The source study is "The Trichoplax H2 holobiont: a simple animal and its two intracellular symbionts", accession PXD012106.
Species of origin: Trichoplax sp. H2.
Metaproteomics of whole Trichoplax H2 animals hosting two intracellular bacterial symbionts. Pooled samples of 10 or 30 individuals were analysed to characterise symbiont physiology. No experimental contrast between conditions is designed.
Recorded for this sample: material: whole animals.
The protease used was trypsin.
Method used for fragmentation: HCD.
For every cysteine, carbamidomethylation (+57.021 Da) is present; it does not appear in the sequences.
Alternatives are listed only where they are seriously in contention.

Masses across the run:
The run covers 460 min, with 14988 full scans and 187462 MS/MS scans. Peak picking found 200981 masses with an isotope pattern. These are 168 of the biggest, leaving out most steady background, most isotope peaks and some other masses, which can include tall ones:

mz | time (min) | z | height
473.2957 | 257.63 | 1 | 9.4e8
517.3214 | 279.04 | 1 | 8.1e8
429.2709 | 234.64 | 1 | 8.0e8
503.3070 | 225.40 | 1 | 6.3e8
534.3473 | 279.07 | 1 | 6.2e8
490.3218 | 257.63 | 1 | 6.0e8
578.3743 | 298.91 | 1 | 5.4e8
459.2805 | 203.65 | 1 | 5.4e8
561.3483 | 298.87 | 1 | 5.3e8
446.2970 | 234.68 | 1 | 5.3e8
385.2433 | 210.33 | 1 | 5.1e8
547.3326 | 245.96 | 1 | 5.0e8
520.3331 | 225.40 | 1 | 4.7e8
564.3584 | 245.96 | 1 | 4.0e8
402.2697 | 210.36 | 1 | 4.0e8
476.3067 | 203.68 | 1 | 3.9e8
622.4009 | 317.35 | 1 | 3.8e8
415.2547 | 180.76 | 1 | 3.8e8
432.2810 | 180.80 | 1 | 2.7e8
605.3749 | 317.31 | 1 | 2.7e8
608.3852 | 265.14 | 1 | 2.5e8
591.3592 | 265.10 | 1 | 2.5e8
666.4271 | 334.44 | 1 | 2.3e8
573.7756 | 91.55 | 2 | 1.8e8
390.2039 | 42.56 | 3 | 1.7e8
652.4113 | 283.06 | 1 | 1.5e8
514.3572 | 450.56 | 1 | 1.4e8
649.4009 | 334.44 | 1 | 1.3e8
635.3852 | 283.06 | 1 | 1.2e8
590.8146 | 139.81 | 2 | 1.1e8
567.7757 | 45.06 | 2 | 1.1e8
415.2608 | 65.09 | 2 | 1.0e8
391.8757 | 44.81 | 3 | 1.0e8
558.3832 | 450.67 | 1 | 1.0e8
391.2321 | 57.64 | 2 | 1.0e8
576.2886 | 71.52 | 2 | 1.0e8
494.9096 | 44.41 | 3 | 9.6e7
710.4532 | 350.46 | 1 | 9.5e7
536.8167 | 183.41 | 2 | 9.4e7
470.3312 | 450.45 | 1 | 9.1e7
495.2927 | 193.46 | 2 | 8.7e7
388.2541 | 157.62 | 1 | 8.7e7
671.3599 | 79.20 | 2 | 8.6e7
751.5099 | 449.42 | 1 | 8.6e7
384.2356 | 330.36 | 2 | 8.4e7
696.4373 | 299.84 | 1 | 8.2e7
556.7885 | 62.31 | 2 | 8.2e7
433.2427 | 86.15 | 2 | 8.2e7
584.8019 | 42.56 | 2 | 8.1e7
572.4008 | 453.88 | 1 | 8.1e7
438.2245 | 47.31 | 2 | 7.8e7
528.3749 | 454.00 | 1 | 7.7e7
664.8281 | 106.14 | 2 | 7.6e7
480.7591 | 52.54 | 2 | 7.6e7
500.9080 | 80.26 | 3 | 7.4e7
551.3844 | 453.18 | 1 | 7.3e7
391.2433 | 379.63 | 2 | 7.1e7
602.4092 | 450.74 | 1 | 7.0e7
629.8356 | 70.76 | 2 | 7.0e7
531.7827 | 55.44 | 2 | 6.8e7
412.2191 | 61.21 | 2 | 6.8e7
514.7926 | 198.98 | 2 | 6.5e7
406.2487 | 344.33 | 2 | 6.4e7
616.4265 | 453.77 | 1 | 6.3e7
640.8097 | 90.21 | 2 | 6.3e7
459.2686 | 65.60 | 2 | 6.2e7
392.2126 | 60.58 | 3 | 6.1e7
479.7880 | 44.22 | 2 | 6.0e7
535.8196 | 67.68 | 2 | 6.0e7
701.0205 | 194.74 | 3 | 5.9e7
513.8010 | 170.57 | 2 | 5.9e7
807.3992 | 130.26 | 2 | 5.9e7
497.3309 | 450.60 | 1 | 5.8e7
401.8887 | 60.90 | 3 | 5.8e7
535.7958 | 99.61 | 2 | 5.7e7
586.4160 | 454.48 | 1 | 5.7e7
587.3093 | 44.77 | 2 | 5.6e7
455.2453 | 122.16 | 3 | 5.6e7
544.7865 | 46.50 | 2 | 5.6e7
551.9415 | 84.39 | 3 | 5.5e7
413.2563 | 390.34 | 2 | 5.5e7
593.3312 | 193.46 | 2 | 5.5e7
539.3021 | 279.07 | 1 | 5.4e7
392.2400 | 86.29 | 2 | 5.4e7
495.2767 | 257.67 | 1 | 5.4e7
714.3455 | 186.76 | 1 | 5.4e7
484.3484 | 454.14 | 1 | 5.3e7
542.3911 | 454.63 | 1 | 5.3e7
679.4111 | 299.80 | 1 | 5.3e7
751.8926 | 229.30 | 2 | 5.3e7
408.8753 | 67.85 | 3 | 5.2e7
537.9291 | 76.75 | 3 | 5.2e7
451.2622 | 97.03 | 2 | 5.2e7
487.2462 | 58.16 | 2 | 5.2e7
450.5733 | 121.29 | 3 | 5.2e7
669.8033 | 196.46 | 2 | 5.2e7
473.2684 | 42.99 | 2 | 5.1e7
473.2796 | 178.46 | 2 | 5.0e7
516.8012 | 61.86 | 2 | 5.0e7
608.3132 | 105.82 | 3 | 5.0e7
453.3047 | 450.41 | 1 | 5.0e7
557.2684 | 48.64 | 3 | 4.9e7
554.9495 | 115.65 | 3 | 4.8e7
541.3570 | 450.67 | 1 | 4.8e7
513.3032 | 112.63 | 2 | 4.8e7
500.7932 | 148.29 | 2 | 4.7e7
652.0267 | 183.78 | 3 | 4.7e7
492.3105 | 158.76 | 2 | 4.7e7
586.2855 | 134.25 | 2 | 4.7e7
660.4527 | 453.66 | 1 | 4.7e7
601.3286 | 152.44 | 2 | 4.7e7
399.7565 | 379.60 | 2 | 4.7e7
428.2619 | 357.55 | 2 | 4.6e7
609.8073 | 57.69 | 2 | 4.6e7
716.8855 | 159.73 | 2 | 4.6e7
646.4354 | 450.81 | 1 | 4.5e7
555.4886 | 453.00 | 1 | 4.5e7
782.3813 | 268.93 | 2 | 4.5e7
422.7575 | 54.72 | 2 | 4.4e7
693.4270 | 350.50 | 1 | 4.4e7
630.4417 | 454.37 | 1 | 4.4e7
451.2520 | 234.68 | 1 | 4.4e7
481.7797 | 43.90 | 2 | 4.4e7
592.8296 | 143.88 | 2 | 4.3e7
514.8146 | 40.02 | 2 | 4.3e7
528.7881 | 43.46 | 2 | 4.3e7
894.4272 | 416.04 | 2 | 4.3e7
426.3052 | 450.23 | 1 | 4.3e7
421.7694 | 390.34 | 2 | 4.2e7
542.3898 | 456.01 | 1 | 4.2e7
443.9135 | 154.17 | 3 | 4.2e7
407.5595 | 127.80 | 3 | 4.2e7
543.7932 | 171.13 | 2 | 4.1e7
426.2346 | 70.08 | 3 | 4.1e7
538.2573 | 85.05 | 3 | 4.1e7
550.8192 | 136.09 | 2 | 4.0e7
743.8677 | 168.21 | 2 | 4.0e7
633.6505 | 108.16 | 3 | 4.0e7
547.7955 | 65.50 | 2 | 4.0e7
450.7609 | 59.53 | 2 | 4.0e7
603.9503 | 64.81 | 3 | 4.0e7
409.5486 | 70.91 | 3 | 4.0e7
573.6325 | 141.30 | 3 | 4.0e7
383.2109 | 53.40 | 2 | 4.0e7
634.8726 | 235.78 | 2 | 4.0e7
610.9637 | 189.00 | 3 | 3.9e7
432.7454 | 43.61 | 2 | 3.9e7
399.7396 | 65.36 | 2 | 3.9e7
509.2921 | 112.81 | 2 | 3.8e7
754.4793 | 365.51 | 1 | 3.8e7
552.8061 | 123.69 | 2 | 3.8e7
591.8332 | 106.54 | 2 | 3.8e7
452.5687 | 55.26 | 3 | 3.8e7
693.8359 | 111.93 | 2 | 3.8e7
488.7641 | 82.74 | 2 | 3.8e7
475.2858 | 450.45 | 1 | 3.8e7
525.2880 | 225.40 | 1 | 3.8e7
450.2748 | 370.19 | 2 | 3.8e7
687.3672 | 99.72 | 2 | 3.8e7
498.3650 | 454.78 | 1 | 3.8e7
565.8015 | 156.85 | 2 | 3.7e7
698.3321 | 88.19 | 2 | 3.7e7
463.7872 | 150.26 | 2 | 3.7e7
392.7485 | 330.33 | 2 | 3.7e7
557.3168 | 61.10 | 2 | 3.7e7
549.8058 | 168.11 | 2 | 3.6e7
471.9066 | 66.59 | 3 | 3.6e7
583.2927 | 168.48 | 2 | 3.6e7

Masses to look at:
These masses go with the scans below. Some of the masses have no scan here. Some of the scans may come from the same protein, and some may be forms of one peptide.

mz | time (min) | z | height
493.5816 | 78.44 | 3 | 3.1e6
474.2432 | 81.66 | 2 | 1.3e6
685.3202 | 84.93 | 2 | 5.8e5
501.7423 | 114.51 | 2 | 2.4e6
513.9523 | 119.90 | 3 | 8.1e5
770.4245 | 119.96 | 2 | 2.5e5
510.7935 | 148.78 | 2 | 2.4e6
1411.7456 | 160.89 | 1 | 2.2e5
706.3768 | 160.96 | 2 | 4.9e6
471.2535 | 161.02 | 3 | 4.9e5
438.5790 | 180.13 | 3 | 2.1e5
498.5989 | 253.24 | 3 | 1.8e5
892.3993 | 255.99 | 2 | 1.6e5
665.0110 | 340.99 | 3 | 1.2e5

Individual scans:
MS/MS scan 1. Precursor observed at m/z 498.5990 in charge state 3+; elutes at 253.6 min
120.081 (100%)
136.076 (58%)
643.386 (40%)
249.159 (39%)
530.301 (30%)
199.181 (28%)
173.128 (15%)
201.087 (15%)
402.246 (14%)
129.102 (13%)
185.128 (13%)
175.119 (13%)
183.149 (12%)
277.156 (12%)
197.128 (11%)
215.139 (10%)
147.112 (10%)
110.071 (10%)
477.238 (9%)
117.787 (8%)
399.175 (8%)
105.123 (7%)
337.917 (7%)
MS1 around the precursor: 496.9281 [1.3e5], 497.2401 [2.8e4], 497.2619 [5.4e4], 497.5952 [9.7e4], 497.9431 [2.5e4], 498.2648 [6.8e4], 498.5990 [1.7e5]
Candidate sequences: unassigned

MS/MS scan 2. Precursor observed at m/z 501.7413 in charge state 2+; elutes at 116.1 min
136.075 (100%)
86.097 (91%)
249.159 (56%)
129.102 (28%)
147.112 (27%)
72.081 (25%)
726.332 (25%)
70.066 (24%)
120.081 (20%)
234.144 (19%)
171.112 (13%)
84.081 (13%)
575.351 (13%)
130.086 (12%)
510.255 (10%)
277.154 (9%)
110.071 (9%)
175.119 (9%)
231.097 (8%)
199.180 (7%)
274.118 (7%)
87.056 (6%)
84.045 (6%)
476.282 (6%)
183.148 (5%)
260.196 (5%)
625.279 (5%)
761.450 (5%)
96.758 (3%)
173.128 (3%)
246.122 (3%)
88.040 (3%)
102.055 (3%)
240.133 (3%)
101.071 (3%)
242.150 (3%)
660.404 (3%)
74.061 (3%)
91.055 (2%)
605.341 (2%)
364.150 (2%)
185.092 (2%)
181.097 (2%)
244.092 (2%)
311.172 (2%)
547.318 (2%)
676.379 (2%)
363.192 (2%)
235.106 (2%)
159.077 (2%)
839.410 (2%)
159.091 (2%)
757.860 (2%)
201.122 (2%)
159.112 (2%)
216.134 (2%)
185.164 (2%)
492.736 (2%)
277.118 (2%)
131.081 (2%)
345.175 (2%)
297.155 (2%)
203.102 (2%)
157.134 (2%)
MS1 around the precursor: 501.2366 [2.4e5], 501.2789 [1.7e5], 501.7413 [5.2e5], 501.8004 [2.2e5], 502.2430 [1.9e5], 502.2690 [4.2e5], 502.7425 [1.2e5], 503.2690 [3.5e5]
Candidate sequences:
#1 YLTDFESK [99%]
Protein: Aminopeptidase (TRIADDRAFT_63982, B3S0G5, Trichoplax adhaerens)
Peak annotations: [(136.075, "imm. Y"), (86.097, "imm. L/I"), (249.159, "a2+"), (129.102, "y1-H2O+"), (147.112, "y1+"), (726.332, "y6+"), (120.081, "imm. F"), (234.144, "y2+"), (84.081, "imm. K-NH3"), (130.086, "y1-NH3+"), (510.255, "y4+"), (277.154, "b2+"), (84.045, "imm. E-H2O"), (625.279, "y5+"), (88.040, "imm. D"), (102.055, "imm. E"), (74.061, "imm. T"), (364.150, "int. TDF"), (363.192, "y3+"), (839.410, "y7+"), (216.134, "y2-H2O+"), (492.736, "precursor-H2O++"), (277.118, "int. FE"), (345.175, "y3-H2O+")]

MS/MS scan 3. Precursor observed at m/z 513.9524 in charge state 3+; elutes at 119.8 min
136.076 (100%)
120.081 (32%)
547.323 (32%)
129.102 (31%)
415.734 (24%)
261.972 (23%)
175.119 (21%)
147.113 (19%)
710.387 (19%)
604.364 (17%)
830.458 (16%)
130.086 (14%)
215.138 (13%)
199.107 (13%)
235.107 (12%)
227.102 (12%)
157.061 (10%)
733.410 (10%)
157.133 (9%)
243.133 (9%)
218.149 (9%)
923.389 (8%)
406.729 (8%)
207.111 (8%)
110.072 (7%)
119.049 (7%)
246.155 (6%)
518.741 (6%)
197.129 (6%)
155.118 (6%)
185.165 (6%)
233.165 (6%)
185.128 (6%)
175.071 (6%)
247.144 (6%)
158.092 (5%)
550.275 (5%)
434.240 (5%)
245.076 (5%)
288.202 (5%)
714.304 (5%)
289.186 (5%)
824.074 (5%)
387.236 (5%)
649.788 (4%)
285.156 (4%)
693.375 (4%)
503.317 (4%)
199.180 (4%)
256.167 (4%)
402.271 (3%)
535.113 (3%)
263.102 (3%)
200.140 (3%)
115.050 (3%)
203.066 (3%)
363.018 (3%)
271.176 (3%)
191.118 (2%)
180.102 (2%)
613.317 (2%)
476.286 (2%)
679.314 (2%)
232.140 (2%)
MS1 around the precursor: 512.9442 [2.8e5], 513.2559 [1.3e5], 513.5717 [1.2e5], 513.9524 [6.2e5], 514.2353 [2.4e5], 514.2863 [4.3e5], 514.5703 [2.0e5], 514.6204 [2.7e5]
Candidate sequences:
#1 KYIAAYPETTLAAK [99%]
Protein: Aminopeptidase (TRIADDRAFT_63982, B3S0G5, Trichoplax adhaerens)
Peak annotations: [(136.076, "imm. Y"), (547.323, "b5+"), (129.102, "y1-H2O+"), (415.734, "y8++"), (147.113, "y1+"), (710.387, "b6+"), (604.364, "y6+"), (830.458, "y8+"), (130.086, "y1-NH3+"), (215.138, "int. TL"), (199.107, "int. PE-CO"), (235.107, "int. AY"), (227.102, "int. PE"), (733.410, "y7+"), (157.133, "int. IA-CO"), (218.149, "y2+"), (406.729, "y8-H2O++"), (207.111, "int. AY-CO"), (197.129, "int. TL-H2O"), (185.128, "int. IA"), (289.186, "y3+"), (387.236, "b3-H2O+"), (503.317, "y5+"), (256.167, "int. IAA"), (402.271, "y4+"), (200.140, "y2-H2O+"), (271.176, "y3-H2O+"), (613.317, "int. PETTLA"), (476.286, "b4+")]

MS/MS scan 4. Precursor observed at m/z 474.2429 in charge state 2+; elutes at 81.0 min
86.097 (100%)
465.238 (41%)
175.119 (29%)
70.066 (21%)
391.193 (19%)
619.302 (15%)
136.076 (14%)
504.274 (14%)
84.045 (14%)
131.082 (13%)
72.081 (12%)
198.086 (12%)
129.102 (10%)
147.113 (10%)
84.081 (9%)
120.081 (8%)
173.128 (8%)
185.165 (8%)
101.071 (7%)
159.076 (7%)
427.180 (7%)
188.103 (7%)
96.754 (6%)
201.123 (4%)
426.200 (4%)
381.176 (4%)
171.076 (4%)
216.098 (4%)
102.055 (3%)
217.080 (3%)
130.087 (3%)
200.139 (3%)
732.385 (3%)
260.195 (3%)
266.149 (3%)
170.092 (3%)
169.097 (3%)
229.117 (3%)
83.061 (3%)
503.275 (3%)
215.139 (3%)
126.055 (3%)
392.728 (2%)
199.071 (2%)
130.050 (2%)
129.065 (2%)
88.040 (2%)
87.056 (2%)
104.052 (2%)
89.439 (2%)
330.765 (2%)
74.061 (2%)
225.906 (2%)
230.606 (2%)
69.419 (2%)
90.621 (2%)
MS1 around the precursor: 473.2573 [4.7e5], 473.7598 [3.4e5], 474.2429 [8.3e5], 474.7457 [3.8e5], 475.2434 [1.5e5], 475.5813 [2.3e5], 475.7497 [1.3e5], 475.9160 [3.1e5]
Candidate sequences:
#1 QSLDITDR [99%]
Protein: Aminopeptidase (TRIADDRAFT_63982, B3S0G5, Trichoplax adhaerens)
Peak annotations: [(86.097, "imm. L/I"), (465.238, "precursor-H2O++"), (175.119, "y1+"), (391.193, "y3+"), (619.302, "y5+"), (504.274, "y4+"), (84.045, "imm. Q-NH3"), (198.086, "b2-H2O+"), (173.128, "int. SL-CO"), (101.071, "a1+"), (427.180, "b4-NH3+"), (188.103, "a2+"), (201.123, "int. SL"), (426.200, "b4-H2O+"), (216.098, "b2+"), (217.080, "int. TD"), (732.385, "y6+"), (229.117, "int. LD"), (215.139, "int. IT"), (199.071, "b2-NH3+"), (88.040, "imm. D"), (74.061, "imm. T")]

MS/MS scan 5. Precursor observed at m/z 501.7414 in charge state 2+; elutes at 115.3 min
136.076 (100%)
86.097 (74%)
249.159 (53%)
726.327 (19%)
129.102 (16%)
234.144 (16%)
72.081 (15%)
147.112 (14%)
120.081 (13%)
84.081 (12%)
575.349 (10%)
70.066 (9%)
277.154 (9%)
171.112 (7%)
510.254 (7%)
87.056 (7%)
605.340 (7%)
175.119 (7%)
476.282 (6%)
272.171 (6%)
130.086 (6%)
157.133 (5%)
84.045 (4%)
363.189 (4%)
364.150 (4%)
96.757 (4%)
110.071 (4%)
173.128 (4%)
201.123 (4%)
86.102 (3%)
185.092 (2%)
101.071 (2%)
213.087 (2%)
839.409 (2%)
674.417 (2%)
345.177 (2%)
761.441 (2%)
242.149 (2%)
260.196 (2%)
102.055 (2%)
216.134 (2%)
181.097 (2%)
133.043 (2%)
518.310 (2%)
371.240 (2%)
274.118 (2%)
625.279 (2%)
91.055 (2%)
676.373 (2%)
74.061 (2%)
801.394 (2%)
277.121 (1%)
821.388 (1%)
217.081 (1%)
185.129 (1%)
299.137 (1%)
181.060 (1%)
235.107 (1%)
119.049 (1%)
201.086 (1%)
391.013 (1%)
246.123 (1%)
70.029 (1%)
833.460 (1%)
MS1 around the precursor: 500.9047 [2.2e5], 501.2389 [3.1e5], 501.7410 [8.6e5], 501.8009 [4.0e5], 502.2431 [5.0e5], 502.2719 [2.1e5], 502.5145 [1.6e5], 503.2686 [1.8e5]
Same precursor as scan 2. Recurring here: scan 2's b2+, y1+, y2+, y3+, y4+, y5+, y6+ and y7+.
Candidate sequences:
#1 YLTDFESK [99%]
Protein: Aminopeptidase (TRIADDRAFT_63982, B3S0G5, Trichoplax adhaerens)
Peak annotations: [(136.076, "imm. Y"), (86.097, "imm. L/I"), (249.159, "a2+"), (726.327, "y6+"), (129.102, "y1-H2O+"), (234.144, "y2+"), (147.112, "y1+"), (120.081, "imm. F"), (84.081, "imm. K-NH3"), (277.154, "b2+"), (510.254, "y4+"), (130.086, "y1-NH3+"), (84.045, "imm. E-H2O"), (363.189, "y3+"), (364.150, "int. TDF"), (839.409, "y7+"), (345.177, "y3-H2O+"), (102.055, "imm. E"), (216.134, "y2-H2O+"), (625.279, "y5+"), (74.061, "imm. T"), (217.081, "int. TD")]

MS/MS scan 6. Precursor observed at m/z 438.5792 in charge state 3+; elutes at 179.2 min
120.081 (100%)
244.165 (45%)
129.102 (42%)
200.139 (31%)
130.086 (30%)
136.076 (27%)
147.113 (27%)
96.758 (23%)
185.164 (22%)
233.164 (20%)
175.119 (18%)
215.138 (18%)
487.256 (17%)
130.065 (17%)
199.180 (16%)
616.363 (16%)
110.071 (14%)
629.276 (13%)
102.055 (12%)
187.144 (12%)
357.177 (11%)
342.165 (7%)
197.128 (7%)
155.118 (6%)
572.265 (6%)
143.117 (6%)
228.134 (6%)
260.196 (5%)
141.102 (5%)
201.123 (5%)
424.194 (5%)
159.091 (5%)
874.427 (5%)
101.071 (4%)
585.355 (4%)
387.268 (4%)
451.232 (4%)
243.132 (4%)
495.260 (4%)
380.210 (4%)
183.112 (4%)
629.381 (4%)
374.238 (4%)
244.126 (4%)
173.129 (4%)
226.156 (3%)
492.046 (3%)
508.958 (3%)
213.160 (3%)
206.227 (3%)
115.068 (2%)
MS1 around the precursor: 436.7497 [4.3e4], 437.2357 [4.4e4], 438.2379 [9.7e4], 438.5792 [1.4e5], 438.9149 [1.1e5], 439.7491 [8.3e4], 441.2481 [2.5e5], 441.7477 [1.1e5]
Candidate sequences: unassigned

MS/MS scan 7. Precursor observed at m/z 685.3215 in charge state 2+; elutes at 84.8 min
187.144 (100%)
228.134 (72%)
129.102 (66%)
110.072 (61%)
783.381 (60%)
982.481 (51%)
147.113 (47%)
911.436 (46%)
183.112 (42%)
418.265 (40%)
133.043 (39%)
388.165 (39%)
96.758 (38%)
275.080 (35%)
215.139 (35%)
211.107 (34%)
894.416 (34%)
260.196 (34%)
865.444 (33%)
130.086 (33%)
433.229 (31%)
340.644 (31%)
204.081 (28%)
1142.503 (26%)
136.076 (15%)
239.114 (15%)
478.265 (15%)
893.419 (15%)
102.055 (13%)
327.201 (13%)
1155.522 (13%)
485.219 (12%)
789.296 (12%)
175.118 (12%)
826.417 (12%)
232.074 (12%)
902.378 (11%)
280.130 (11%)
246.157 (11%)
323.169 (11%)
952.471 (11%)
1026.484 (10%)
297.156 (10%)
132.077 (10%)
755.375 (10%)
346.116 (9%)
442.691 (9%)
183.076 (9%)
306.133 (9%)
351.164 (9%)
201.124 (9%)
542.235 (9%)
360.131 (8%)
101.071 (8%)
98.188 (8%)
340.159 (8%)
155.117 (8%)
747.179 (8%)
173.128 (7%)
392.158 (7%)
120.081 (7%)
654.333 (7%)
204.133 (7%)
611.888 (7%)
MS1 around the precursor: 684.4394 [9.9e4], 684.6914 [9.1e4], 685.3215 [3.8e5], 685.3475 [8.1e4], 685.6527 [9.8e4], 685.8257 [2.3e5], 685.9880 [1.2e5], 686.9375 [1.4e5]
Candidate sequences:
#1 LNCAQSYDGTLK [99%]
Protein: Striatin N-terminal domain-containing protein (TRIADDRAFT_19874, B3RKM3, Trichoplax adhaerens)
Peak annotations: [(228.134, "b2+"), (129.102, "y1-H2O+"), (783.381, "y7+"), (982.481, "y9+"), (147.113, "y1+"), (911.436, "y8+"), (418.265, "y4+"), (133.043, "imm. C(cam)"), (388.165, "b3+"), (211.107, "b2-NH3+"), (894.416, "y8-NH3+"), (260.196, "y2+"), (130.086, "y1-NH3+"), (1142.503, "y10+"), (136.076, "imm. Y"), (893.419, "y8-H2O+"), (346.116, "int. NCA"), (360.131, "int. CAQ"), (101.071, "imm. Q")]

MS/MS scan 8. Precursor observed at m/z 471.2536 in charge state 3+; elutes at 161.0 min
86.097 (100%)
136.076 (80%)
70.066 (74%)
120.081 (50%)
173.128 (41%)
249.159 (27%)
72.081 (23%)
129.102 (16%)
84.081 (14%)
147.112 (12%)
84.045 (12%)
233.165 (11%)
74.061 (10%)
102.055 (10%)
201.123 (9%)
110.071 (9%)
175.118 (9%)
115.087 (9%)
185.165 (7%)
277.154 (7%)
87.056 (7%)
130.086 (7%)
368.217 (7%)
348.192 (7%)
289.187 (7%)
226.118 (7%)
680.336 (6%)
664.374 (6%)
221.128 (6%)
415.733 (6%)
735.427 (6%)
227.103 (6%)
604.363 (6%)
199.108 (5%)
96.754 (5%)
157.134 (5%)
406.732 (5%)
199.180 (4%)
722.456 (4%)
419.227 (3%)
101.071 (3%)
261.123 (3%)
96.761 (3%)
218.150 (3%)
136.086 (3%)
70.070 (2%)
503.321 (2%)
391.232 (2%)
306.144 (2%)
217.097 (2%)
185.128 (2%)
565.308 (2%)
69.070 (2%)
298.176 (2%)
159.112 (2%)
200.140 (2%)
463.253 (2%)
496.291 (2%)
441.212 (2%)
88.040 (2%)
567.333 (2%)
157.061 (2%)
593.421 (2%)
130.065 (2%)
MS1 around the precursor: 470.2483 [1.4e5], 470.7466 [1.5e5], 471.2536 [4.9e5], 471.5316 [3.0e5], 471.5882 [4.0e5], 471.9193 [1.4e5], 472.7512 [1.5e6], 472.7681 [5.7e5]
Compared with scan 3, this peptide measures about 128.10 Da lighter. Shared peaks include scan 3's y1+, y2+, y3+, y5+, y6+ and y8++. Moved by the same mass: that scan's b4+ to 348.192 (b3+ here), b5+ to 419.227 (b4+ here).
Candidate sequences:
#1 YIAAYPETTLAAK [99%]
Protein: Aminopeptidase (TRIADDRAFT_63982, B3S0G5, Trichoplax adhaerens)
Peak annotations: [(86.097, "imm. L/I"), (136.076, "imm. Y"), (70.066, "imm. P"), (249.159, "a2+"), (129.102, "y1-H2O+"), (84.081, "imm. K-NH3"), (147.112, "y1+"), (84.045, "imm. E-H2O"), (74.061, "y1++"), (102.055, "imm. E"), (201.123, "y2-NH3+"), (277.154, "b2+"), (130.086, "y1-NH3+"), (348.192, "b3+"), (289.187, "y3+"), (415.733, "y8++"), (227.103, "int. PE"), (604.363, "y6+"), (199.108, "int. PE-CO"), (157.134, "int. IA-CO"), (406.732, "y8-H2O++"), (419.227, "b4+"), (261.123, "int. YP"), (218.150, "y2+"), (503.321, "y5+"), (391.232, "a4+"), (306.144, "int. AAY"), (185.128, "int. IA"), (200.140, "y2-H2O+")]

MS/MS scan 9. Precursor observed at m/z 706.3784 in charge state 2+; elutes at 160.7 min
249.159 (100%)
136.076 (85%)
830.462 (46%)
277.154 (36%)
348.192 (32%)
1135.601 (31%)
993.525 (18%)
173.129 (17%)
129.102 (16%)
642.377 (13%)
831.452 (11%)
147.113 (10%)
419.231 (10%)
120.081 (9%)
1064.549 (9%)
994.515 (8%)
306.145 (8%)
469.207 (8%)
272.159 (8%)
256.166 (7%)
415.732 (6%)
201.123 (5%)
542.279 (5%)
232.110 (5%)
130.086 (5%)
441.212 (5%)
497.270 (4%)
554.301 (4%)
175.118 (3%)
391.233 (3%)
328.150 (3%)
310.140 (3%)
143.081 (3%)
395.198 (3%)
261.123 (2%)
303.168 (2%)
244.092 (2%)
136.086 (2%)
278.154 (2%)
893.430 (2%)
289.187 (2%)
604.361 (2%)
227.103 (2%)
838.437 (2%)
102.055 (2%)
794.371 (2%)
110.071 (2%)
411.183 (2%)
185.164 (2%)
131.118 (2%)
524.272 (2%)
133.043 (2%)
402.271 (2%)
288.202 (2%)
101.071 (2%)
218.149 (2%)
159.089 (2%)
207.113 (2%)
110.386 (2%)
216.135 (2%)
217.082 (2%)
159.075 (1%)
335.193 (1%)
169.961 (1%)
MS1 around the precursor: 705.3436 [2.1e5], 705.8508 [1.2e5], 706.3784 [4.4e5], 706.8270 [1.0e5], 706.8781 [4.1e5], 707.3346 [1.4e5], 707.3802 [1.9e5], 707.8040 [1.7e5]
The same neutral mass as scan 8, at another charge and at about the same time. Recurring here: that scan's b2+, b3+, b4+, y1+, y2+, y3+, y6+ and y8++.
Candidate sequences:
#1 YIAAYPETTLAAK [99%]
Protein: Aminopeptidase (TRIADDRAFT_63982, B3S0G5, Trichoplax adhaerens)
Peak annotations: [(249.159, "a2+"), (136.076, "imm. Y"), (830.462, "y8+"), (277.154, "b2+"), (348.192, "b3+"), (1135.601, "y11+"), (993.525, "y9+"), (129.102, "y1-H2O+"), (147.113, "y1+"), (419.231, "b4+"), (306.145, "int. AAY"), (272.159, "y3-NH3+"), (256.166, "int. IAA"), (415.732, "y8++"), (201.123, "y2-NH3+"), (542.279, "int. PETTL"), (130.086, "y1-NH3+"), (497.270, "y9++"), (391.233, "a4+"), (328.150, "int. PET"), (310.140, "int. PET-H2O"), (143.081, "int. AA"), (261.123, "int. YP"), (289.187, "y3+"), (604.361, "y6+"), (227.103, "int. PE"), (102.055, "imm. E"), (524.272, "y10-NH3++"), (402.271, "y4+"), (218.149, "y2+")]

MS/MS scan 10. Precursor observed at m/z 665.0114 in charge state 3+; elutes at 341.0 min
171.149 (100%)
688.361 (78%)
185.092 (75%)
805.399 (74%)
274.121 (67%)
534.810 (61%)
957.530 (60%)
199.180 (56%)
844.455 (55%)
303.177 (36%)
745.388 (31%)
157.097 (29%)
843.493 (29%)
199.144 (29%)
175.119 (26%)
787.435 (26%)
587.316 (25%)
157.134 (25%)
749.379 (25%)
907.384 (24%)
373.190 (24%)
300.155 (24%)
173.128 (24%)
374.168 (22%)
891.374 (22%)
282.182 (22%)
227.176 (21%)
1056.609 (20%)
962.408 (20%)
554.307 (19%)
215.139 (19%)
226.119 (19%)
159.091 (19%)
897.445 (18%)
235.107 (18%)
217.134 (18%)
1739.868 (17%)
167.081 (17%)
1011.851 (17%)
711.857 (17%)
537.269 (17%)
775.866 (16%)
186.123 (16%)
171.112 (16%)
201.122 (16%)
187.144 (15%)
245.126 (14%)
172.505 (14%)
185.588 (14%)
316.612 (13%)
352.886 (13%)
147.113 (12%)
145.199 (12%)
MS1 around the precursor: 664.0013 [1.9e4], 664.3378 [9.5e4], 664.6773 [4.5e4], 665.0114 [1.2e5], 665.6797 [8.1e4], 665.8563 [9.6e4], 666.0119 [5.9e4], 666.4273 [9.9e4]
Candidate sequences: none found

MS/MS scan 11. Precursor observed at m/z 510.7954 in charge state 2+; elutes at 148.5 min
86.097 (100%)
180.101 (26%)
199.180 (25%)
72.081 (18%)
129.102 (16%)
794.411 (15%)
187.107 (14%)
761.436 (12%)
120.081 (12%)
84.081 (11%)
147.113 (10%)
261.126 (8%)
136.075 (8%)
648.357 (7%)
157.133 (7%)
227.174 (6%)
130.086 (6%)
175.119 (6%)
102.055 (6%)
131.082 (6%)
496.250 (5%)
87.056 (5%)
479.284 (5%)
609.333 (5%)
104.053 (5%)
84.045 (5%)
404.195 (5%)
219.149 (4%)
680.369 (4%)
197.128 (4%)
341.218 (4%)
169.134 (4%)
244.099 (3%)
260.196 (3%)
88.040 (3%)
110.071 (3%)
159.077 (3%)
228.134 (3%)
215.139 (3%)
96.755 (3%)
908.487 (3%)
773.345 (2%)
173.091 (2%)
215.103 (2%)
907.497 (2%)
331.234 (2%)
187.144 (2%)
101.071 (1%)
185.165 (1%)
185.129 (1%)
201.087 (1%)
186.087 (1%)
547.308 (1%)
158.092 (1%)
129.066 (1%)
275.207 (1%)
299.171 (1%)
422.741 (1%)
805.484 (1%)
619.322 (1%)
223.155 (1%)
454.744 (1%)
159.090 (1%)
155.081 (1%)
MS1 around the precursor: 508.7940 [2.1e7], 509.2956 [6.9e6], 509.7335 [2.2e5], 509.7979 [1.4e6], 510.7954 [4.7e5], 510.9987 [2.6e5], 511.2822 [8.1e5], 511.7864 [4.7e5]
Candidate sequences:
#1 ILNALSYAR [99%]
Protein: Aminopeptidase (TRIADDRAFT_63982, B3S0G5, Trichoplax adhaerens)
Peak annotations: [(86.097, "imm. L/I"), (199.180, "a2+"), (794.411, "y7+"), (136.075, "imm. Y"), (157.133, "int. AL-CO"), (227.174, "b2+"), (175.119, "y1+"), (496.250, "y4+"), (87.056, "imm. N"), (609.333, "y5+"), (680.369, "y6+"), (341.218, "b3+"), (228.134, "int. LN"), (907.497, "y8+"), (185.129, "int. AL"), (186.087, "int. NA"), (158.092, "y1-NH3+"), (299.171, "int. LNA")]
Probably co-isolated: LM[+15.9949]LTTDALK/2 at m/z 511.28, with y1+ 147.113, y2+ 260.196, b2+ 261.126, y3+ 331.234, y5+ 547.308, y6+ 648.357, y7+ 761.436

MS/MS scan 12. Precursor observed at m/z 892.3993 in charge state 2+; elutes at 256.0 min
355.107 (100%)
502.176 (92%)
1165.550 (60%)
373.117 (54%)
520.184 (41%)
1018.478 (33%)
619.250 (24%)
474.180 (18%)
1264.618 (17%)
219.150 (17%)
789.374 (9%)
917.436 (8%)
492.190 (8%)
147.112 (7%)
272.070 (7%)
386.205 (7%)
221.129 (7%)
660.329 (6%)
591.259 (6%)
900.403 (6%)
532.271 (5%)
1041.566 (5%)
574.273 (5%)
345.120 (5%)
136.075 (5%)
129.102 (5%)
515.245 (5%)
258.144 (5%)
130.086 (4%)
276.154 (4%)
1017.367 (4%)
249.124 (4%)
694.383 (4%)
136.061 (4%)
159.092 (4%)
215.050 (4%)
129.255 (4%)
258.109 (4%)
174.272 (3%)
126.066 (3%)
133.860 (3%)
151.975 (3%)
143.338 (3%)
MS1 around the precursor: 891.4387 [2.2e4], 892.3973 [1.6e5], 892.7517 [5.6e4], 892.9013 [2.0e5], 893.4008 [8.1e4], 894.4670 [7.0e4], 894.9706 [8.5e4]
Candidate sequences: unidentified

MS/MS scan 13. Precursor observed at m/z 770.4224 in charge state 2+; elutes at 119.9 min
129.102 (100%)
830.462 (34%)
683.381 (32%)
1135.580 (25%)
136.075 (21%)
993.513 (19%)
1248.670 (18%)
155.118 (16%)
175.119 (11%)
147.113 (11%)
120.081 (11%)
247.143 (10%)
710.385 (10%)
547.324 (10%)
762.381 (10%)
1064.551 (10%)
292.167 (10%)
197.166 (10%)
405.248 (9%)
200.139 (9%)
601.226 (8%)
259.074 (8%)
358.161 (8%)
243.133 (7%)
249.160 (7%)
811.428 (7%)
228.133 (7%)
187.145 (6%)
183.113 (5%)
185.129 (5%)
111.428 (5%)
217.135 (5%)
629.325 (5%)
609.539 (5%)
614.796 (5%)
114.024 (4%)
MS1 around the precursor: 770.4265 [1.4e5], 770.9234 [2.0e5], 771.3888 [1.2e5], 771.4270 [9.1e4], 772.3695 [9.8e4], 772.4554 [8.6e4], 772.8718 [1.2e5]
Same neutral mass as scan 3, in a different charge state and at about the same time. The peaks in common include scan 3's b5+, b6+, y1+ and y8+.
Candidate sequences:
#1 KYIAAYPETTLAAK [90%]
Protein: Aminopeptidase (TRIADDRAFT_63982, B3S0G5, Trichoplax adhaerens)
Peak annotations: [(129.102, "y1-H2O+"), (830.462, "y8+"), (1135.580, "y11+"), (136.075, "imm. Y"), (993.513, "y9+"), (1248.670, "y12+"), (147.113, "y1+"), (710.385, "b6+"), (547.324, "b5+"), (1064.551, "y10+"), (292.167, "b2+"), (405.248, "b3+"), (200.139, "y2-H2O+")]

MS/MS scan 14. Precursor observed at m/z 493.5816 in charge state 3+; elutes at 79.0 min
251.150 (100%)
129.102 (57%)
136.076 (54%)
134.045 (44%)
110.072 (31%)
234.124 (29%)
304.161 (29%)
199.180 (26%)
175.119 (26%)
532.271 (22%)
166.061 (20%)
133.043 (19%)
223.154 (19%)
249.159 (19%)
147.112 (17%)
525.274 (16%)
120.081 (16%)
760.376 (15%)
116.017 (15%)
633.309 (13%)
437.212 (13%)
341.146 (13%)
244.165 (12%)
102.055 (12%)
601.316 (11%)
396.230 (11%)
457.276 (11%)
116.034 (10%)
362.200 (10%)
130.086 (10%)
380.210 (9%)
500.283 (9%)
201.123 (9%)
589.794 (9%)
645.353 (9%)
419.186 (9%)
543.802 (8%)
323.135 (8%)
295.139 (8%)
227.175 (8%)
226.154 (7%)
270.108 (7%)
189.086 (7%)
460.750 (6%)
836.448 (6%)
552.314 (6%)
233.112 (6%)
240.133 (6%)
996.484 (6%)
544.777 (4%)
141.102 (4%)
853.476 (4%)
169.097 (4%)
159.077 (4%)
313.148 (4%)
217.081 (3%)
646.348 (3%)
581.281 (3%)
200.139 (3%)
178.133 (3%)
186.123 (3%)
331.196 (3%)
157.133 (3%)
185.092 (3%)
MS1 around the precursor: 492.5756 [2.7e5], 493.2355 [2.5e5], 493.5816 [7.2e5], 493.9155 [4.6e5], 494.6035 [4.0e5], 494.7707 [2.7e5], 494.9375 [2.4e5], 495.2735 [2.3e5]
Candidate sequences: unidentified

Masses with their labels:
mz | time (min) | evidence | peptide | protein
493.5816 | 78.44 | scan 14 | unlabelled | -
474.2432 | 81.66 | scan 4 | QSLDITDR | Aminopeptidase (B3S0G5)
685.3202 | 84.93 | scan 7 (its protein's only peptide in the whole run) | LNCAQSYDGTLK | Striatin N-terminal domain-containing protein (B3RKM3) (rests on one peptide)
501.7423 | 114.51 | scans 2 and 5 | YLTDFESK | Aminopeptidase (B3S0G5)
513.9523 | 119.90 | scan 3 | KYIAAYPETTLAAK | Aminopeptidase (B3S0G5)
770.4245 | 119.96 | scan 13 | KYIAAYPETTLAAK | Aminopeptidase (B3S0G5)
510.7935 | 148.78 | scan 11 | ILNALSYAR | Aminopeptidase (B3S0G5)
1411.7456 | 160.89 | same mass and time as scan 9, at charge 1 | YIAAYPETTLAAK | Aminopeptidase (B3S0G5)
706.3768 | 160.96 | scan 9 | YIAAYPETTLAAK | Aminopeptidase (B3S0G5)
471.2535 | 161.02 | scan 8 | YIAAYPETTLAAK | Aminopeptidase (B3S0G5)
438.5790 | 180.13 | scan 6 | unlabelled | -
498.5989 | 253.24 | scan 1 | unlabelled | -
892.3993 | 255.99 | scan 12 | unlabelled | -
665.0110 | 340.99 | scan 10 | unlabelled | -

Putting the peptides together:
- Scans 2, 3, 4, 5, 8, 9, 11 and 13: 5 peptides of Aminopeptidase (TRIADDRAFT_63982, B3S0G5, Trichoplax adhaerens). These scans cover residues 834-841, 844-852, 932-945 and 961-968 of its 976 residues.